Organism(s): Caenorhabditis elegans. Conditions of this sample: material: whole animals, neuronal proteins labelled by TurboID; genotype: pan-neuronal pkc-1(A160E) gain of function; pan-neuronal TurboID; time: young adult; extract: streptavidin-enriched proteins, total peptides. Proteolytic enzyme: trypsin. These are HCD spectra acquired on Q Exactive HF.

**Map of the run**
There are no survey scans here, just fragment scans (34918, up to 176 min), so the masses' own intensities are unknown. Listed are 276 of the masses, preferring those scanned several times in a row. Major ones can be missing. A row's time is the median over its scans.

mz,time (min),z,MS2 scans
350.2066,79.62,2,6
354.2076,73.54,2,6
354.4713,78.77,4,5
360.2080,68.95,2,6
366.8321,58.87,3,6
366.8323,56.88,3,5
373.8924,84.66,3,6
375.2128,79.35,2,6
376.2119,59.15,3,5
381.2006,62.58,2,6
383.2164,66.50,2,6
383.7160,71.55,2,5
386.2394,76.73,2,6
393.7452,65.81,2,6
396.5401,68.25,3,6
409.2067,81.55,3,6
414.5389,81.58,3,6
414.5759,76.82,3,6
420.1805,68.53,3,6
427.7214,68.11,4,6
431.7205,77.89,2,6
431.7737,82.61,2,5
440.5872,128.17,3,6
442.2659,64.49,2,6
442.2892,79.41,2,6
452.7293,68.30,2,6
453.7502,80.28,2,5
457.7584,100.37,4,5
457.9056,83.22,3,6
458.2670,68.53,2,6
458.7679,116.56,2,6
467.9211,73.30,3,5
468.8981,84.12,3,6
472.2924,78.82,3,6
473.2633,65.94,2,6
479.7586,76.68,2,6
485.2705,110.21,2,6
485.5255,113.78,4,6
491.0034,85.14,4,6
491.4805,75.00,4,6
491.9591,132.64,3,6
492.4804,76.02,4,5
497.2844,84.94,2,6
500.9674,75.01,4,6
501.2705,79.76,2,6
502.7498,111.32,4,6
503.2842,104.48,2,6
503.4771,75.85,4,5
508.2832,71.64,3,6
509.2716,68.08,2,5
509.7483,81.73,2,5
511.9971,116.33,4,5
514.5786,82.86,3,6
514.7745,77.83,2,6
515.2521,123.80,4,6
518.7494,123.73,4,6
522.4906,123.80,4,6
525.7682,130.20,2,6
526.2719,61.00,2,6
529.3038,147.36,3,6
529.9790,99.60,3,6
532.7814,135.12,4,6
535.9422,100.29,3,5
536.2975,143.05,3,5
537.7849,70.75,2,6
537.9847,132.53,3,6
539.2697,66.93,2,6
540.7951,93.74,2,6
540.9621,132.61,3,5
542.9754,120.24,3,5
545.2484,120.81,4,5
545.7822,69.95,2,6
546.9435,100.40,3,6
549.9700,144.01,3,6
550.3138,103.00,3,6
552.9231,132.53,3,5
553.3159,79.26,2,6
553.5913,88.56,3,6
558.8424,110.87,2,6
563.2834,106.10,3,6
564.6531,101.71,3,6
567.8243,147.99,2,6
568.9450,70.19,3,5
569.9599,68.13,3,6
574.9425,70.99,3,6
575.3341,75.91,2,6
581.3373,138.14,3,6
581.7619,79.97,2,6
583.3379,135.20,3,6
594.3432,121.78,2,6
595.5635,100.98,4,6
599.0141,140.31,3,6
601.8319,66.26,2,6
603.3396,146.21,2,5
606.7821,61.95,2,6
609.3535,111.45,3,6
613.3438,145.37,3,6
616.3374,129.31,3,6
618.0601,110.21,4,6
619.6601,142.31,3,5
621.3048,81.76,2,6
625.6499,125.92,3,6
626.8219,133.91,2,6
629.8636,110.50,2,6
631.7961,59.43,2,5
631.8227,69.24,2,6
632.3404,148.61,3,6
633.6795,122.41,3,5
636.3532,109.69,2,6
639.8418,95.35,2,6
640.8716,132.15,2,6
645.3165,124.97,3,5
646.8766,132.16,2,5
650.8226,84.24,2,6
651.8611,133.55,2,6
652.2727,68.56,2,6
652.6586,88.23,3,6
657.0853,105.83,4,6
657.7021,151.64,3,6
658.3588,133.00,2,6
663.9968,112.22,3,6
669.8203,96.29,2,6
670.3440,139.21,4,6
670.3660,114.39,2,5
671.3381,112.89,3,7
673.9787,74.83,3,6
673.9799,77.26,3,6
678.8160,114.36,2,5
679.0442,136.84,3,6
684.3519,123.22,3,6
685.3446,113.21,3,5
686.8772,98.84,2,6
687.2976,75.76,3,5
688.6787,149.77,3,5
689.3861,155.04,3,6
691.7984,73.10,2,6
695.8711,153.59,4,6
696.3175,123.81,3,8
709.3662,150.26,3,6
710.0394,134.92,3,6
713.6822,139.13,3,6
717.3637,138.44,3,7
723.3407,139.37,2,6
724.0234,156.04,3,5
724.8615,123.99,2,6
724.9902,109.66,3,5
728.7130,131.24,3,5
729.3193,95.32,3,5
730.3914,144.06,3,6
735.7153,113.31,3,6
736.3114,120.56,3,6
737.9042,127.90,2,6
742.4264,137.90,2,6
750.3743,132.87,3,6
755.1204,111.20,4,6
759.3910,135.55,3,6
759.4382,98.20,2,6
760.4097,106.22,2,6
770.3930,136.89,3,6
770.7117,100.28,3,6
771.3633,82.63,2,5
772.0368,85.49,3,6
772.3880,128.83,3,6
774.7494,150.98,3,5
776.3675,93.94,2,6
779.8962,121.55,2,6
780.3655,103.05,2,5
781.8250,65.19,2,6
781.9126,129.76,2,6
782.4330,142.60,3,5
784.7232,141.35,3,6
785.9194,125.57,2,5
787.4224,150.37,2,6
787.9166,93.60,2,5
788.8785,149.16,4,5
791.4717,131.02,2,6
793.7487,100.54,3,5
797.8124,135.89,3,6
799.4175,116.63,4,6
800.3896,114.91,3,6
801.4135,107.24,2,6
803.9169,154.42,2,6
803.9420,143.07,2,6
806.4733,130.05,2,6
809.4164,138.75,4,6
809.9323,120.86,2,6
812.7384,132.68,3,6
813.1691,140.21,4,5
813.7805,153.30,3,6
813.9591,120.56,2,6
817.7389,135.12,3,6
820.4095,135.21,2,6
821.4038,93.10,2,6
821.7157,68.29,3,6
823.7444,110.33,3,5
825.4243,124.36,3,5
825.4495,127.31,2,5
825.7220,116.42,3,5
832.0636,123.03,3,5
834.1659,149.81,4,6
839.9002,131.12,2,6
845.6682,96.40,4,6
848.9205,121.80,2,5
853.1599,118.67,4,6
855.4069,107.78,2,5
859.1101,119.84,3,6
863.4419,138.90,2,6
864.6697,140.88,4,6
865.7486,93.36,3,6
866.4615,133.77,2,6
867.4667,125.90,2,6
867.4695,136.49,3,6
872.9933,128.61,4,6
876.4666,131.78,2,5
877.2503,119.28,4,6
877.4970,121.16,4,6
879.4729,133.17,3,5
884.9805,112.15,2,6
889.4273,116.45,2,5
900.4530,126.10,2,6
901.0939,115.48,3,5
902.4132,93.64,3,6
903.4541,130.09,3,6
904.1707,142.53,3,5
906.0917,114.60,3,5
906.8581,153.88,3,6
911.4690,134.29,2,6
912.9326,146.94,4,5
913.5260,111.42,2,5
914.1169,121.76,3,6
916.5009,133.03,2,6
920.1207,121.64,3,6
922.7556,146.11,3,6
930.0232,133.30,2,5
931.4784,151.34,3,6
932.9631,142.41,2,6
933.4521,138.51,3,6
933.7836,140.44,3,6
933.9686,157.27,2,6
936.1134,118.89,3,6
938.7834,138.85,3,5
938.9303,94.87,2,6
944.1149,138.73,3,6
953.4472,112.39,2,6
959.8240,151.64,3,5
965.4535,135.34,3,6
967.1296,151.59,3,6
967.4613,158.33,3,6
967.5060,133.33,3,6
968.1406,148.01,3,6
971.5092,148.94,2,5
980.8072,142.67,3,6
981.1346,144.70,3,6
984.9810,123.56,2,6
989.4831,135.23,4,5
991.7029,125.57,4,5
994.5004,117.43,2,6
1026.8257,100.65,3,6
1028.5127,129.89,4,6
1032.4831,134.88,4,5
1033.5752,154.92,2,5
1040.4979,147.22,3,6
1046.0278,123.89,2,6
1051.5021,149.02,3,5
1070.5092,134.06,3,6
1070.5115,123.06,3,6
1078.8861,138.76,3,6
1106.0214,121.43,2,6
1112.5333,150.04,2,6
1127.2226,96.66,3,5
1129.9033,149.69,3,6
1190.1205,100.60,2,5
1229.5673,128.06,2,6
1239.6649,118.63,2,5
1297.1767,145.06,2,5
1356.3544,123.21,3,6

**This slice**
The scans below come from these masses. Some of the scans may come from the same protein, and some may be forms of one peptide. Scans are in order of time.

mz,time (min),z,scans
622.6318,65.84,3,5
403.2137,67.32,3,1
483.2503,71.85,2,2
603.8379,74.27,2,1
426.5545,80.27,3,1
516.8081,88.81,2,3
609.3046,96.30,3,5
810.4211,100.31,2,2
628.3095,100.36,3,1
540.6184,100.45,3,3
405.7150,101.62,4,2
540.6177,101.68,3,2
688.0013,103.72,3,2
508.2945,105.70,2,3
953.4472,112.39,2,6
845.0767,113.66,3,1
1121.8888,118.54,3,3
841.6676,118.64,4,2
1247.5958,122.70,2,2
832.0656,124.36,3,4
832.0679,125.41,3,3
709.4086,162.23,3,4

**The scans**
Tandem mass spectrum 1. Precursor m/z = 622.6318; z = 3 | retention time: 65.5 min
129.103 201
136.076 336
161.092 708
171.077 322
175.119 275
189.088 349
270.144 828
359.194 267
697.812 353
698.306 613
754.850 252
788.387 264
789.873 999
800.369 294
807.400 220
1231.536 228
Proposed peptide: TSVAIYAEQDKNSM[Oxidation]HR
Confidence: 90%
Ion assignments:
789.873: y13++
270.144: b3-H2O
161.092: a2
697.812: y11++
189.088: b2
136.076: imm Y
171.077: b2-H2O
175.119: y1
359.194: b4
788.387: y6

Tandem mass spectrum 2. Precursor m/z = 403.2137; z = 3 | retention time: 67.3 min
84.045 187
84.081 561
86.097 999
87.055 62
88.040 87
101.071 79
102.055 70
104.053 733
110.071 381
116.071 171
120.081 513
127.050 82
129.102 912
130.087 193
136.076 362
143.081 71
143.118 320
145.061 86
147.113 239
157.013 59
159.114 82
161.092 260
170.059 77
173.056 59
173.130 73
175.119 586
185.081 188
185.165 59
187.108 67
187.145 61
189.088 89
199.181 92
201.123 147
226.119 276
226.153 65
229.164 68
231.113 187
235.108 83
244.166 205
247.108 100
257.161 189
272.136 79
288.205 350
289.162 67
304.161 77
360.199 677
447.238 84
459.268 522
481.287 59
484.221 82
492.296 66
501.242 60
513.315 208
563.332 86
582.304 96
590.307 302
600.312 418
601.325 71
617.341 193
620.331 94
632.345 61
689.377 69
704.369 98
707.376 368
Proposed peptide: EFNKVMVANR
Confidence: 99%
Ion assignments:
104.053: imm M
360.199: y3
175.119: y1
84.081: imm K-NH3
459.268: y4
120.081: imm F
600.312: b5-H2O
590.307: y5
84.045: imm E-H2O
272.136: y2-NH3
102.055: a1
689.377: y6
289.162: y2
87.055: imm N
501.242: b4-H2O

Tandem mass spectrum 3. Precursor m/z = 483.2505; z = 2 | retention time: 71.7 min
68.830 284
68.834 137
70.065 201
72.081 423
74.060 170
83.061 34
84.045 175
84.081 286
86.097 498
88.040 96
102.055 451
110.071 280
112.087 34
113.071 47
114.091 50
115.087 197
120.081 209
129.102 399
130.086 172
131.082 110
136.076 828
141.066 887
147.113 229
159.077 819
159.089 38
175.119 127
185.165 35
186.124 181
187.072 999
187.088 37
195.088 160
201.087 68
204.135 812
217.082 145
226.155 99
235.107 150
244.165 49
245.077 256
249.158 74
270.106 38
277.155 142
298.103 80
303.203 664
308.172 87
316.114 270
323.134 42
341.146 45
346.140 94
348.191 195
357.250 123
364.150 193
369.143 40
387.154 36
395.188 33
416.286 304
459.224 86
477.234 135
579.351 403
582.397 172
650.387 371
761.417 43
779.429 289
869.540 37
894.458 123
Proposed peptide: ADEAYLVGK
Confidence: 99%
Ion assignments:
187.072: b2
136.076: imm Y
159.077: a2
204.135: y2
303.203: y3
86.097: imm L/I
102.055: imm E
72.081: imm V
579.351: y5
129.102: y1-H2O
650.387: y6
416.286: y4
779.429: y7
84.081: imm K-NH3
316.114: b3
245.077: internal DE
147.113: y1
348.191: internal AYL
364.150: internal EAY
186.124: y2-H2O
84.045: imm E-H2O
130.086: y1-NH3
235.107: internal AY
217.082: internal DE-CO
277.155: internal YL
477.234: internal EAYL
894.458: y8
88.040: imm D
346.140: internal EAY-H2O
298.103: b3-H2O
249.158: internal YL-CO
201.087: internal EA
761.417: y7-H2O
369.143: b4-H2O
387.154: b4

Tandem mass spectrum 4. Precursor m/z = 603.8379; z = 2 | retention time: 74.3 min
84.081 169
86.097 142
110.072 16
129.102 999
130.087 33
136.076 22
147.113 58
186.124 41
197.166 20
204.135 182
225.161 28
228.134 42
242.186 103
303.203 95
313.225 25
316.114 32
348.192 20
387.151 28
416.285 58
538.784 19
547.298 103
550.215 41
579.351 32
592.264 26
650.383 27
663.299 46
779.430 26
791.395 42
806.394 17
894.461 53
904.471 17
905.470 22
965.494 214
Against scan 3, this peptide measures about 241.17 Da heavier. The peaks in common include that scan's y1, y2, y3, y4, y5, y6, y7 and y8.
Proposed peptide: LKADEAYLVGK
Confidence: 99%
Ion assignments:
129.102: y1-H2O
965.494: y9
204.135: y2
84.081: imm K-NH3
86.097: imm L/I
547.298: y10++
242.186: b2
303.203: y3
416.285: y4
147.113: y1
894.461: y8
791.395: b7
186.124: y2-H2O
130.087: y1-NH3
316.114: internal ADE
579.351: y5
225.161: b2-NH3
387.151: internal ADEA
650.383: y6
779.430: y7
313.225: b3
136.076: imm Y
348.192: internal AYL
538.784: y10-NH3++
904.471: b8

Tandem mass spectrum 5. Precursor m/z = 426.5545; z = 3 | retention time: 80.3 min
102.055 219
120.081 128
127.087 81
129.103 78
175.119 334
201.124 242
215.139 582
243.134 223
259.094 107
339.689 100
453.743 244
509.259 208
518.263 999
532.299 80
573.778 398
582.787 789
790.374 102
Proposed peptide: LEEVEEAFRR
Confidence: 99%
Ion assignments:
518.263: y8++
582.787: y9++
215.139: a2
573.778: y9-H2O++
175.119: y1
453.743: y7++
243.134: b2
102.055: imm E
509.259: y8-H2O++
120.081: imm F
259.094: internal EE
339.689: y5++
532.299: y4-NH3

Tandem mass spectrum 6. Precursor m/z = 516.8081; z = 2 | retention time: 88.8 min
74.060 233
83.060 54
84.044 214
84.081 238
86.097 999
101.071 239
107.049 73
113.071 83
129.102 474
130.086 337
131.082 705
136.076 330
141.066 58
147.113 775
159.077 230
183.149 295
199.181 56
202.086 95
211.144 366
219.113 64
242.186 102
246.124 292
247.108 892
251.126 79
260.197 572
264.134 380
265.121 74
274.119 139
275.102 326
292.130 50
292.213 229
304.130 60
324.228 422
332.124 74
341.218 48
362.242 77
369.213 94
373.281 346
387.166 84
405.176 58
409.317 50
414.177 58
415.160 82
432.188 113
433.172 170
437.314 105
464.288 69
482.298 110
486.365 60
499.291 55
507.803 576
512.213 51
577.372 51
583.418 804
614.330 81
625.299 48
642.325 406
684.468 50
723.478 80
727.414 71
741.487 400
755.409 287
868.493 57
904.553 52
Proposed peptide: QYGTPIILK
Confidence: 99%
Ion assignments:
86.097: imm L/I
583.418: y5
147.113: y1
131.082: internal GT-CO
507.803: prec-H2O++
260.197: y2
129.102: y1-H2O
324.228: internal PII
642.325: b6-H2O
741.487: y7
264.134: a2
211.144: internal PI
373.281: y3
130.086: y1-NH3
136.076: imm Y
275.102: b2-NH3
183.149: internal PI-CO
755.409: b7-H2O
101.071: a1
84.081: imm K-NH3
74.060: imm T
159.077: internal GT
292.213: y5++
84.044: imm Q-NH3
433.172: b4-NH3
274.119: b2-H2O
432.188: b4-H2O
437.314: internal PIIL
242.186: y2-H2O
369.213: internal GTPI
723.478: y7-H2O
362.242: y7-H2O++
332.124: b3-NH3
486.365: y4
141.066: internal GT-H2O
868.493: b8-H2O
904.553: y8
684.468: y6
292.130: b2

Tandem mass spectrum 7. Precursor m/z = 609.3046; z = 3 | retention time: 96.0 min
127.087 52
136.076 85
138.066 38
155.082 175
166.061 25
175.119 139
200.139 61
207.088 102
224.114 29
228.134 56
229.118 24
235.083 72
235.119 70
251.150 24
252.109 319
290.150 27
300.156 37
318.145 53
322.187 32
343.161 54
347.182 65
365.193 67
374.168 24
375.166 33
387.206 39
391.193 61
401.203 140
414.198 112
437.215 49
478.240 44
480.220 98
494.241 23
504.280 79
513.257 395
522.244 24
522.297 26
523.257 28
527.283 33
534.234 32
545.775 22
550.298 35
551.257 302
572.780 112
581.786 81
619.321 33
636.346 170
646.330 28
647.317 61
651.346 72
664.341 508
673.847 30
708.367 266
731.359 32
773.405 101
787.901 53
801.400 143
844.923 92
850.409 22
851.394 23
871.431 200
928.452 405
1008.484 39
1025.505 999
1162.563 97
Proposed peptide: HNIDAIHPGYGFLSER
Confidence: 99%
Ion assignments:
1025.505: y9
664.341: b6
928.452: y8
513.257: y9++
252.109: b2
551.257: b5
708.367: y6
871.431: y7
155.082: internal PG
636.346: a6
801.400: b7
401.203: b7++
175.119: y1
414.198: internal NIDA
572.780: y10-H2O++
773.405: a7
480.220: b4
1162.563: y10
844.923: y15++
136.076: imm Y
581.786: y10++
504.280: y4
235.083: b2-NH3
651.346: y5
235.119: internal HP
365.193: b3
347.182: b3-H2O
391.193: y3
647.317: b6-NH3
200.139: internal NI-CO
228.134: internal NI
343.161: internal NID
318.145: internal PGY
787.901: y14++
127.087: internal PG-CO
437.215: internal DAIH
478.240: b9++
1008.484: y9-NH3
300.156: internal IDA
375.166: internal PGYG
322.187: internal AIH
731.359: y13++
534.234: b5-NH3
673.847: y12++
224.114: a2
646.330: b6-H2O
251.150: internal IH
374.168: y3-NH3
229.118: internal ID

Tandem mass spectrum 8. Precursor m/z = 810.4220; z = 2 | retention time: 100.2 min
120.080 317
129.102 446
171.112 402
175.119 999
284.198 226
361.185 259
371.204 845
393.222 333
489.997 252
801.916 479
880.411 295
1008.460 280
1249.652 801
Proposed peptide: RVDKLEEVEEAFR
Confidence: 90%
Ion assignments:
175.119: y1
371.204: b3
1249.652: y10
801.916: prec-NH3++
393.222: y3
120.080: imm F
1008.460: y8

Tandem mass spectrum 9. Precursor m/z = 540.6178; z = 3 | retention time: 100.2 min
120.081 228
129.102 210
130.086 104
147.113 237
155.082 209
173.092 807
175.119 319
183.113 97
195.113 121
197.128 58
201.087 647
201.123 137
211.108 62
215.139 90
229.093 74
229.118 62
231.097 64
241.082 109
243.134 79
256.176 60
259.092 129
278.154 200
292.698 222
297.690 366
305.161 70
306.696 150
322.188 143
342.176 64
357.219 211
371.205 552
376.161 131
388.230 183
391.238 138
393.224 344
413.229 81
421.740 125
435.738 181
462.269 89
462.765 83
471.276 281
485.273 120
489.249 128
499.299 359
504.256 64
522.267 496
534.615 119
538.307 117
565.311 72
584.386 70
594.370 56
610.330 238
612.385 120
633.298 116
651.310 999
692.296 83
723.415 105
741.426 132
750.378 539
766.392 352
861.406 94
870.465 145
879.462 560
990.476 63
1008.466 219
Same neutral mass as scan 8, in a different charge state and at about the same time. Recurring here: that scan's b3, y1, y3 and y8.
Proposed peptide: RVDKLEEVEEAFR
Confidence: 99%
Ion assignments:
651.310: y5
173.092: internal EA-CO
201.087: internal EA
371.205: b3
750.378: y6
522.267: y4
297.690: b5-H2O++
499.299: b4
393.224: y3
175.119: y1
120.081: b2-NH3++
1008.466: y8
435.738: b7++
306.696: b5++
870.465: b7
322.188: y2
201.123: internal EV-CO
741.426: b6
259.092: internal EE
485.273: b8++
612.385: b5
534.615: prec-H2O+++
633.298: y5-H2O
241.082: internal EE-H2O
723.415: b6-H2O
861.406: y7-H2O
215.139: internal LE-CO
243.134: internal LE
305.161: y2-NH3
584.386: a5
504.256: y4-H2O
231.097: internal EE-CO
229.118: internal EV
211.108: internal EV-H2O
256.176: b2
594.370: b5-H2O

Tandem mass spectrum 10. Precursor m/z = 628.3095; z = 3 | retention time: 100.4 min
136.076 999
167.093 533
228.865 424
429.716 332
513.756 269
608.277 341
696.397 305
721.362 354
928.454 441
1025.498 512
Proposed peptide: [Carbamidomethyl]-HNIDAIHPGYGFLSER
Confidence: 20%
Runners-up: H[Carbamidomethyl]NIDAIHPGYGFLSER [15%]; anything else [65%]
Ion assignments (top candidate):
136.076: imm Y
167.093: a1
1025.498: y9
928.454: y8
721.362: b6
608.277: b5
429.716: b7++

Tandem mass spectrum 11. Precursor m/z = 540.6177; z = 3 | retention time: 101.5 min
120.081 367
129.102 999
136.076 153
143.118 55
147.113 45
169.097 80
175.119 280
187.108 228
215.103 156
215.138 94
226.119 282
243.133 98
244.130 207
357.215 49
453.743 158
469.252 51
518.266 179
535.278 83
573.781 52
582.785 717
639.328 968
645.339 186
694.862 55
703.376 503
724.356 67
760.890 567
Relative to scan 5, this peptide measures about 342.19 Da heavier. The peaks in common include that scan's y1, y7++, y8++ and y9++.
Proposed peptide: VDKLEEVEEAFRR
Confidence: 99%
Ion assignments:
639.328: y10++
582.785: y9++
760.890: y12++
703.376: y11++
120.081: imm F
175.119: y1
187.108: a2
244.130: internal DK
518.266: y8++
453.743: y7++
215.103: b2
243.133: internal LE
215.138: internal LE-CO
694.862: y11-NH3++
573.781: y9-H2O++
469.252: y11+++
357.215: internal DKL

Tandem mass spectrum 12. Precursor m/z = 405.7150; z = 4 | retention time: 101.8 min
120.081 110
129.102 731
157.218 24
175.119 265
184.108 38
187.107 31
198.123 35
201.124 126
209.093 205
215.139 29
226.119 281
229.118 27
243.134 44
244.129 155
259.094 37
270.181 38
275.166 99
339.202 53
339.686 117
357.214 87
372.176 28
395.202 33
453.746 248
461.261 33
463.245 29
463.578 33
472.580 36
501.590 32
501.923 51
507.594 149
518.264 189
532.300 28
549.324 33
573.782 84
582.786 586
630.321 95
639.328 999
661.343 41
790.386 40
Same neutral mass as scan 11, in a different charge state and at about the same time. Shared peaks include that scan's y1, y7++, y8++, y9++ and y10++.
Proposed peptide: VDKLEEVEEAFRR
Confidence: 99%
Ion assignments:
639.328: y10++
582.786: y9++
175.119: y1
453.746: y7++
518.264: y8++
244.129: internal DK
507.594: y12+++
201.124: internal EV-CO
339.686: y5++
120.081: imm F
275.166: y4++
630.321: y10-H2O++
357.214: internal DKL
573.782: y9-H2O++
243.134: internal LE
661.343: y5-NH3
790.386: y6-NH3
259.094: internal EE
395.202: y6-H2O++
549.324: y4
461.261: y3-NH3
187.107: a2
215.139: internal LE-CO
532.300: y4-NH3
372.176: internal LEE
229.118: internal EV

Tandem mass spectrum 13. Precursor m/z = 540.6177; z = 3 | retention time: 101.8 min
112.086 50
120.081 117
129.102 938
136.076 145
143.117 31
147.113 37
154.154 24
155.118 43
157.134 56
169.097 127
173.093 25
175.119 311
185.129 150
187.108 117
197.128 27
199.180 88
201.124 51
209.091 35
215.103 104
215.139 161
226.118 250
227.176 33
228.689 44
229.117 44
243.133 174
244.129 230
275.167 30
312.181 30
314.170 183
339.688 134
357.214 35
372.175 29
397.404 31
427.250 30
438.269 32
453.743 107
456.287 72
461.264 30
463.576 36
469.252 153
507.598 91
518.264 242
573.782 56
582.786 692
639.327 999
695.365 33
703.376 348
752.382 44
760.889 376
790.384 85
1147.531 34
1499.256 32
Same precursor as scan 11 and at about the same time. Shared peaks include that scan's y1, y7++, y8++, y9++, y10++, y11++, y11+++ and y12++.
Proposed peptide: VDKLEEVEEAFRR
Confidence: 99%
Ion assignments:
639.327: y10++
582.786: y9++
760.889: y12++
703.376: y11++
175.119: y1
518.264: y8++
244.129: internal DK
243.133: internal LE
215.139: internal LE-CO
469.252: y11+++
339.688: y5++
187.108: a2
120.081: imm F
453.743: y7++
215.103: b2
507.598: y12+++
790.384: y6-NH3
456.287: b4
573.782: y9-H2O++
201.124: internal EV-CO
112.086: imm R-NH3
752.382: y12-NH3++
229.117: internal EV
357.214: internal DKL
1147.531: y9-NH3
438.269: b4-H2O
275.167: y4++
461.264: y3-NH3
372.175: internal LEE

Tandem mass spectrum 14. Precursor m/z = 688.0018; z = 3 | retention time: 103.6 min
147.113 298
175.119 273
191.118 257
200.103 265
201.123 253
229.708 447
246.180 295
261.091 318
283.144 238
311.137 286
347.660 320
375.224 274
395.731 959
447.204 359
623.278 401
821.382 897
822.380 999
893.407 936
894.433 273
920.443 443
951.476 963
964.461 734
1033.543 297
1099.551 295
Proposed peptide: RSYSEAQAAFGDGSLFVEK
Confidence: 90%
Ion assignments:
822.380: b7
951.476: y9
893.407: b8
964.461: b9
623.278: b5
447.204: b8++
347.660: b6++
147.113: y1
375.224: y3
200.103: internal AQ
201.123: internal SL

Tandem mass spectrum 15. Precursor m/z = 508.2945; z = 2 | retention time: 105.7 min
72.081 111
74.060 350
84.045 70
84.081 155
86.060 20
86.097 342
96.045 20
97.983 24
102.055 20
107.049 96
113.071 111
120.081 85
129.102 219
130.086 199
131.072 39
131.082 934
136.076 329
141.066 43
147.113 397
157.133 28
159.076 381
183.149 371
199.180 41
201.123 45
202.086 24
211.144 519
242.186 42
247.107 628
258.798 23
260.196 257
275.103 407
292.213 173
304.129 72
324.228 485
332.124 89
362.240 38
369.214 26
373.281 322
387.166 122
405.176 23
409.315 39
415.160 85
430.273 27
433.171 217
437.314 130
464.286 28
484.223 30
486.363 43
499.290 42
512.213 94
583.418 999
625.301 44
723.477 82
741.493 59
Relative to scan 6, the neutral mass is about 17.03 Da lighter. Shared peaks include that scan's y1, y2, y3, y4, y5, y5++ and y7. Moved by the same mass: that scan's b2 to 275.103.
Proposed peptide: [Gln->pyro-Glu]-QYGTPIILK
Confidence: 99%
Ion assignments:
583.418: y5
131.082: internal GT-CO
247.107: a2
211.144: internal PI
324.228: internal PII
275.103: b2
147.113: y1
159.076: internal GT
183.149: internal PI-CO
74.060: imm T
86.097: imm L/I
136.076: imm Y
373.281: y3
260.196: y2
129.102: y1-H2O
433.171: b4
130.086: y1-NH3
292.213: y5++
84.081: imm K-NH3
437.314: internal PIIL
512.213: b5-H2O
332.124: b3
415.160: b4-H2O
723.477: y7-H2O
304.129: a3
84.045: a1
741.493: y7
625.301: b6-H2O
141.066: internal GT-H2O
486.363: y4
242.186: y2-H2O
499.290: prec-H2O++
362.240: y7-H2O++
369.214: internal GTPI
405.176: a4

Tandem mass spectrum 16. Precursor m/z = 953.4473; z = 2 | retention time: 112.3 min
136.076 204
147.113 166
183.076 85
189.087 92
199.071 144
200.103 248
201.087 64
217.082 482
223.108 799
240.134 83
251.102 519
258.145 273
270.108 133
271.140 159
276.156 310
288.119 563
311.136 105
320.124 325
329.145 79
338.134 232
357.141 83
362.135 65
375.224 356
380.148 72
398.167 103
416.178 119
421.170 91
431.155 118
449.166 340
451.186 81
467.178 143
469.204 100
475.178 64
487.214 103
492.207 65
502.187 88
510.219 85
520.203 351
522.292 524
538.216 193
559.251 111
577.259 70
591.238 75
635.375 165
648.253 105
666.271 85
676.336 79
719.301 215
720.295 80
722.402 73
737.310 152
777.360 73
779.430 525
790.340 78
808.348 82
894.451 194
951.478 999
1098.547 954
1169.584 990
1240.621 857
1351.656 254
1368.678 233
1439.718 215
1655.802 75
Compared with scan 14, this peptide measures about 156.10 Da lighter. Shared peaks include scan 14's y1, y3 and y9. Moved by the same mass: that scan's b5 to 467.178 (b4 here), b7 to 666.271 (b6 here), b8 to 737.310 (b7 here), b9 to 808.348 (b8 here).
Proposed peptide: SYSEAQAAFGDGSLFVEK
Confidence: 99%
Ion assignments:
951.478: y9
1169.584: y11
1098.547: y10
1240.621: y12
223.108: a2
288.119: internal SEA
779.430: y7
522.292: y4
251.102: b2
217.082: internal SE
375.224: y3
520.203: b5-H2O
449.166: b4-H2O
320.124: b3-H2O
276.156: y2
258.145: y2-H2O
1351.656: y13-NH3
200.103: internal AQ
1368.678: y13
338.134: b3
719.301: b7-H2O
1439.718: y14
136.076: imm Y
894.451: y8
538.216: b5
147.113: y1
635.375: y5
271.140: internal AQA
737.310: b7
199.071: internal SE-H2O
467.178: b4
270.108: internal SEA-H2O
416.178: internal SEAQ
311.136: internal EAQ-H2O
189.087: internal SE-CO
183.076: internal EA-H2O
510.219: a5
666.271: b6
808.348: b8
451.186: internal YSEA
329.145: internal EAQ
676.336: y13-NH3++
790.340: b8-H2O
1655.802: y16
722.402: y6
380.148: internal YSE
362.135: internal YSE-H2O
201.087: internal EA

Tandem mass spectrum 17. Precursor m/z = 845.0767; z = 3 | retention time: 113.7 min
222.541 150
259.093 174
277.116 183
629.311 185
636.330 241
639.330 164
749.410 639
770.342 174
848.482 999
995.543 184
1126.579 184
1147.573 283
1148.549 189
Proposed peptide: RNFAFIVFEEEESADKASSQTK
Confidence: 60%
Runners-up: anything else [40%]
Ion assignments:
848.482: b7
749.410: b6
636.330: b5
995.543: b8
277.116: internal FE
259.093: internal EE

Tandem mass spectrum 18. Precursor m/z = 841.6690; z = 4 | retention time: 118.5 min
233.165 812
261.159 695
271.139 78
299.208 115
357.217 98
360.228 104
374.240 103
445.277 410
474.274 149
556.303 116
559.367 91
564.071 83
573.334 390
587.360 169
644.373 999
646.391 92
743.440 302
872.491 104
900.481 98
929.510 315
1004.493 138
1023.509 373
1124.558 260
Proposed peptide: IFVGGISPEVNNEDLSSHFTQYGEVAQAQVK
Confidence: 90%
Ion assignments:
644.373: y6
233.165: a2
261.159: b2
445.277: y4
573.334: y5
929.510: y9
743.440: y7
587.360: b6
474.274: b5
1004.493: y18++
556.303: y5-NH3
360.228: b3
872.491: y8
374.240: y3
900.481: b9
357.217: y3-NH3
271.139: internal AQA

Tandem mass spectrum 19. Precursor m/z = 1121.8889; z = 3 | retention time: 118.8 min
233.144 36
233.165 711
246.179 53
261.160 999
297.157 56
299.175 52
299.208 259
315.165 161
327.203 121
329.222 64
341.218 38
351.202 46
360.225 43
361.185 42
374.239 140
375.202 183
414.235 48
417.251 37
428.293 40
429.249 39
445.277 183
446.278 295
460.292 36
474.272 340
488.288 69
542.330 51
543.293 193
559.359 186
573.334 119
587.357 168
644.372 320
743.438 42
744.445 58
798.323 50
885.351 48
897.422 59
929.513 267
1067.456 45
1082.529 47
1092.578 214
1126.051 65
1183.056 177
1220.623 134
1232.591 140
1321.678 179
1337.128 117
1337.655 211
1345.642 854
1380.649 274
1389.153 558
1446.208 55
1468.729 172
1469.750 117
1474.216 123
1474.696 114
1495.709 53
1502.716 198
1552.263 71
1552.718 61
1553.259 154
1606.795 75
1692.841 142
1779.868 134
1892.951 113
The same neutral mass as scan 18, at another charge and at about the same time. The peaks in common include scan 18's b5, b6, y3, y4, y5, y6, y7 and y9.
Proposed peptide: IFVGGISPEVNNEDLSSHFTQYGEVAQAQVK
Confidence: 99%
Ion assignments:
261.160: b2
1345.642: y24++
233.165: a2
1389.153: y25++
474.272: b5
644.372: y6
446.278: a5
1380.649: y25-NH3++
929.513: y9
1092.578: y10
1502.716: y28++
559.359: a6
445.277: y4
1321.678: y12
1183.056: y21++
1468.729: y13
587.357: b6
315.165: internal GGIS
1692.841: y15
1232.591: y22++
374.239: y3
1220.623: y11
1779.868: y16
1474.216: y27++
327.203: internal VGGI
573.334: y5
1337.128: y24-NH3++
1892.951: y17
1552.263: y29++
1126.051: y20++
246.179: y2
1495.709: b28++
360.225: b3
361.185: internal FVGG
743.438: y7
417.251: b4

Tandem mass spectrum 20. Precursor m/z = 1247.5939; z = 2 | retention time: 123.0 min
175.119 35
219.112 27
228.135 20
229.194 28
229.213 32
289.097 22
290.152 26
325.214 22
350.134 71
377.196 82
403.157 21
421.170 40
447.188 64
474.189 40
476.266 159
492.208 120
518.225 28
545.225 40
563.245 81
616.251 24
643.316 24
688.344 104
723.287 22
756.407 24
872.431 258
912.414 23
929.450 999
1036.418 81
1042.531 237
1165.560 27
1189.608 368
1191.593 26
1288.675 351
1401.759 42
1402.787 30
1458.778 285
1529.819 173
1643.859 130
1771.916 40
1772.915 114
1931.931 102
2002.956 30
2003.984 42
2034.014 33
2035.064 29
Proposed peptide: SDFAAAC[Carbamidomethyl]QNAGIVFIGPSPDVMAR
Confidence: 99%
Ion assignments:
929.450: y9
1189.608: y11
1288.675: y12
1458.778: y14
872.431: y8
1042.531: y10
1529.819: y15
476.266: y4
1643.859: y16
492.208: b5
688.344: y6
1931.931: y18
377.196: y3
1036.418: b10
563.245: b6
350.134: b3
1401.759: y13
1771.916: y17
421.170: b4
175.119: y1
219.112: internal FA
290.152: internal FAA
756.407: y15-H2O++
912.414: y9-NH3
289.097: internal C[Carbamidomethyl]Q
403.157: b4-H2O

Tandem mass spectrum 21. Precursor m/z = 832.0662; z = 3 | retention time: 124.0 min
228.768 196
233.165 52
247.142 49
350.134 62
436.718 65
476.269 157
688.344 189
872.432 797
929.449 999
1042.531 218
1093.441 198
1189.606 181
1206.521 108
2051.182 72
The same neutral mass as scan 20, in a different charge state. Shared peaks include scan 20's b3, y4, y6, y8, y9, y10 and y11.
Proposed peptide: SDFAAAC[Carbamidomethyl]QNAGIVFIGPSPDVMAR
Confidence: 90%
Ion assignments:
929.449: y9
872.432: y8
1042.531: y10
1093.441: b11
688.344: y6
1189.606: y11
476.269: y4
1206.521: b12
436.718: y8++
350.134: b3
247.142: internal VF

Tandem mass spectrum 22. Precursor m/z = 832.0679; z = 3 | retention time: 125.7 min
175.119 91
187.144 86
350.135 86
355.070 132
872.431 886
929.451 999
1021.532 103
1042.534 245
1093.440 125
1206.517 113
The same precursor as scan 21, but 2 min later. Shared peaks include that scan's b3, b11, b12, y8, y9 and y10.
Proposed peptide: SDFAAAC[Carbamidomethyl]QNAGIVFIGPSPDVMAR
Confidence: 90%
Ion assignments:
929.451: y9
872.431: y8
1042.534: y10
1093.440: b11
1206.517: b12
175.119: y1
350.135: b3

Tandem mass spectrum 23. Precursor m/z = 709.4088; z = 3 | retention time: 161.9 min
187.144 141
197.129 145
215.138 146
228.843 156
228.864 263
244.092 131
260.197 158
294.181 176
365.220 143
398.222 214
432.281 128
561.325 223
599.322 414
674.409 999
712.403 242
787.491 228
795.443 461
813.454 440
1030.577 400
Proposed peptide: GLPPVAAYLTIDQIIETALK
Confidence: 90%
Ion assignments:
674.409: y6
599.322: internal PPVAAY
1030.577: y9
787.491: y7
561.325: y5
294.181: internal PPV
260.197: y2
215.138: internal LT
197.129: internal PV
365.220: b4
187.144: internal LT-CO
244.092: internal DQ
432.281: y4

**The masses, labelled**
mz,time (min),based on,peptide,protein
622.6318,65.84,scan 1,TSVAIYAEQDKNSM[Oxidation]HR,pyc-1
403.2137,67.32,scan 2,EFNKVMVANR,pyc-1
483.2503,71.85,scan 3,ADEAYLVGK,pyc-1
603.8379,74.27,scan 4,LKADEAYLVGK,pyc-1
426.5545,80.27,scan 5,LEEVEEAFRR,pyc-1
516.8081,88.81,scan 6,QYGTPIILK,pyc-1
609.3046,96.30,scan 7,HNIDAIHPGYGFLSER,pyc-1
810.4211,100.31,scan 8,RVDKLEEVEEAFR,pyc-1
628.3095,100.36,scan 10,[Carbamidomethyl]-HNIDAIHPGYGFLSER (only a guess),"pyc-1, if the peptide is right"
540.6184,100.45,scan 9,RVDKLEEVEEAFR,pyc-1
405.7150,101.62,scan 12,VDKLEEVEEAFRR,pyc-1
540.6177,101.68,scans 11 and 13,VDKLEEVEEAFRR,pyc-1
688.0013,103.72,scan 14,RSYSEAQAAFGDGSLFVEK,pyc-1
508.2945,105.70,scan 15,[Gln->pyro-Glu]-QYGTPIILK,pyc-1
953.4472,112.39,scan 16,SYSEAQAAFGDGSLFVEK,pyc-1
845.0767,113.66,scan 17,RNFAFIVFEEEESADKASSQTK (uncertain),"sqd-1, if the peptide is right"
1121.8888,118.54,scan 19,IFVGGISPEVNNEDLSSHFTQYGEVAQAQVK,sqd-1
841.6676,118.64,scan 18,IFVGGISPEVNNEDLSSHFTQYGEVAQAQVK,sqd-1
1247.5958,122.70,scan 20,SDFAAAC[Carbamidomethyl]QNAGIVFIGPSPDVMAR,pyc-1
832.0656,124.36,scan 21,SDFAAAC[Carbamidomethyl]QNAGIVFIGPSPDVMAR,pyc-1
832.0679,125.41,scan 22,SDFAAAC[Carbamidomethyl]QNAGIVFIGPSPDVMAR,pyc-1
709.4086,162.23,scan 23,GLPPVAAYLTIDQIIETALK,pyc-1

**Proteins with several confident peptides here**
- Scans 1, 2, 3, 4, 5, 6, 7, 8, 9, 11, 12, 13, 14, 15, 16, 20, 21, 22 and 23: 13 peptides of Pyruvate carboxylase 1 (pyc-1, O17732). These scans cover residues 31-40, 57-143, 181-189 and 201-232 of its 1175 residues. Scan 10 may belong here too.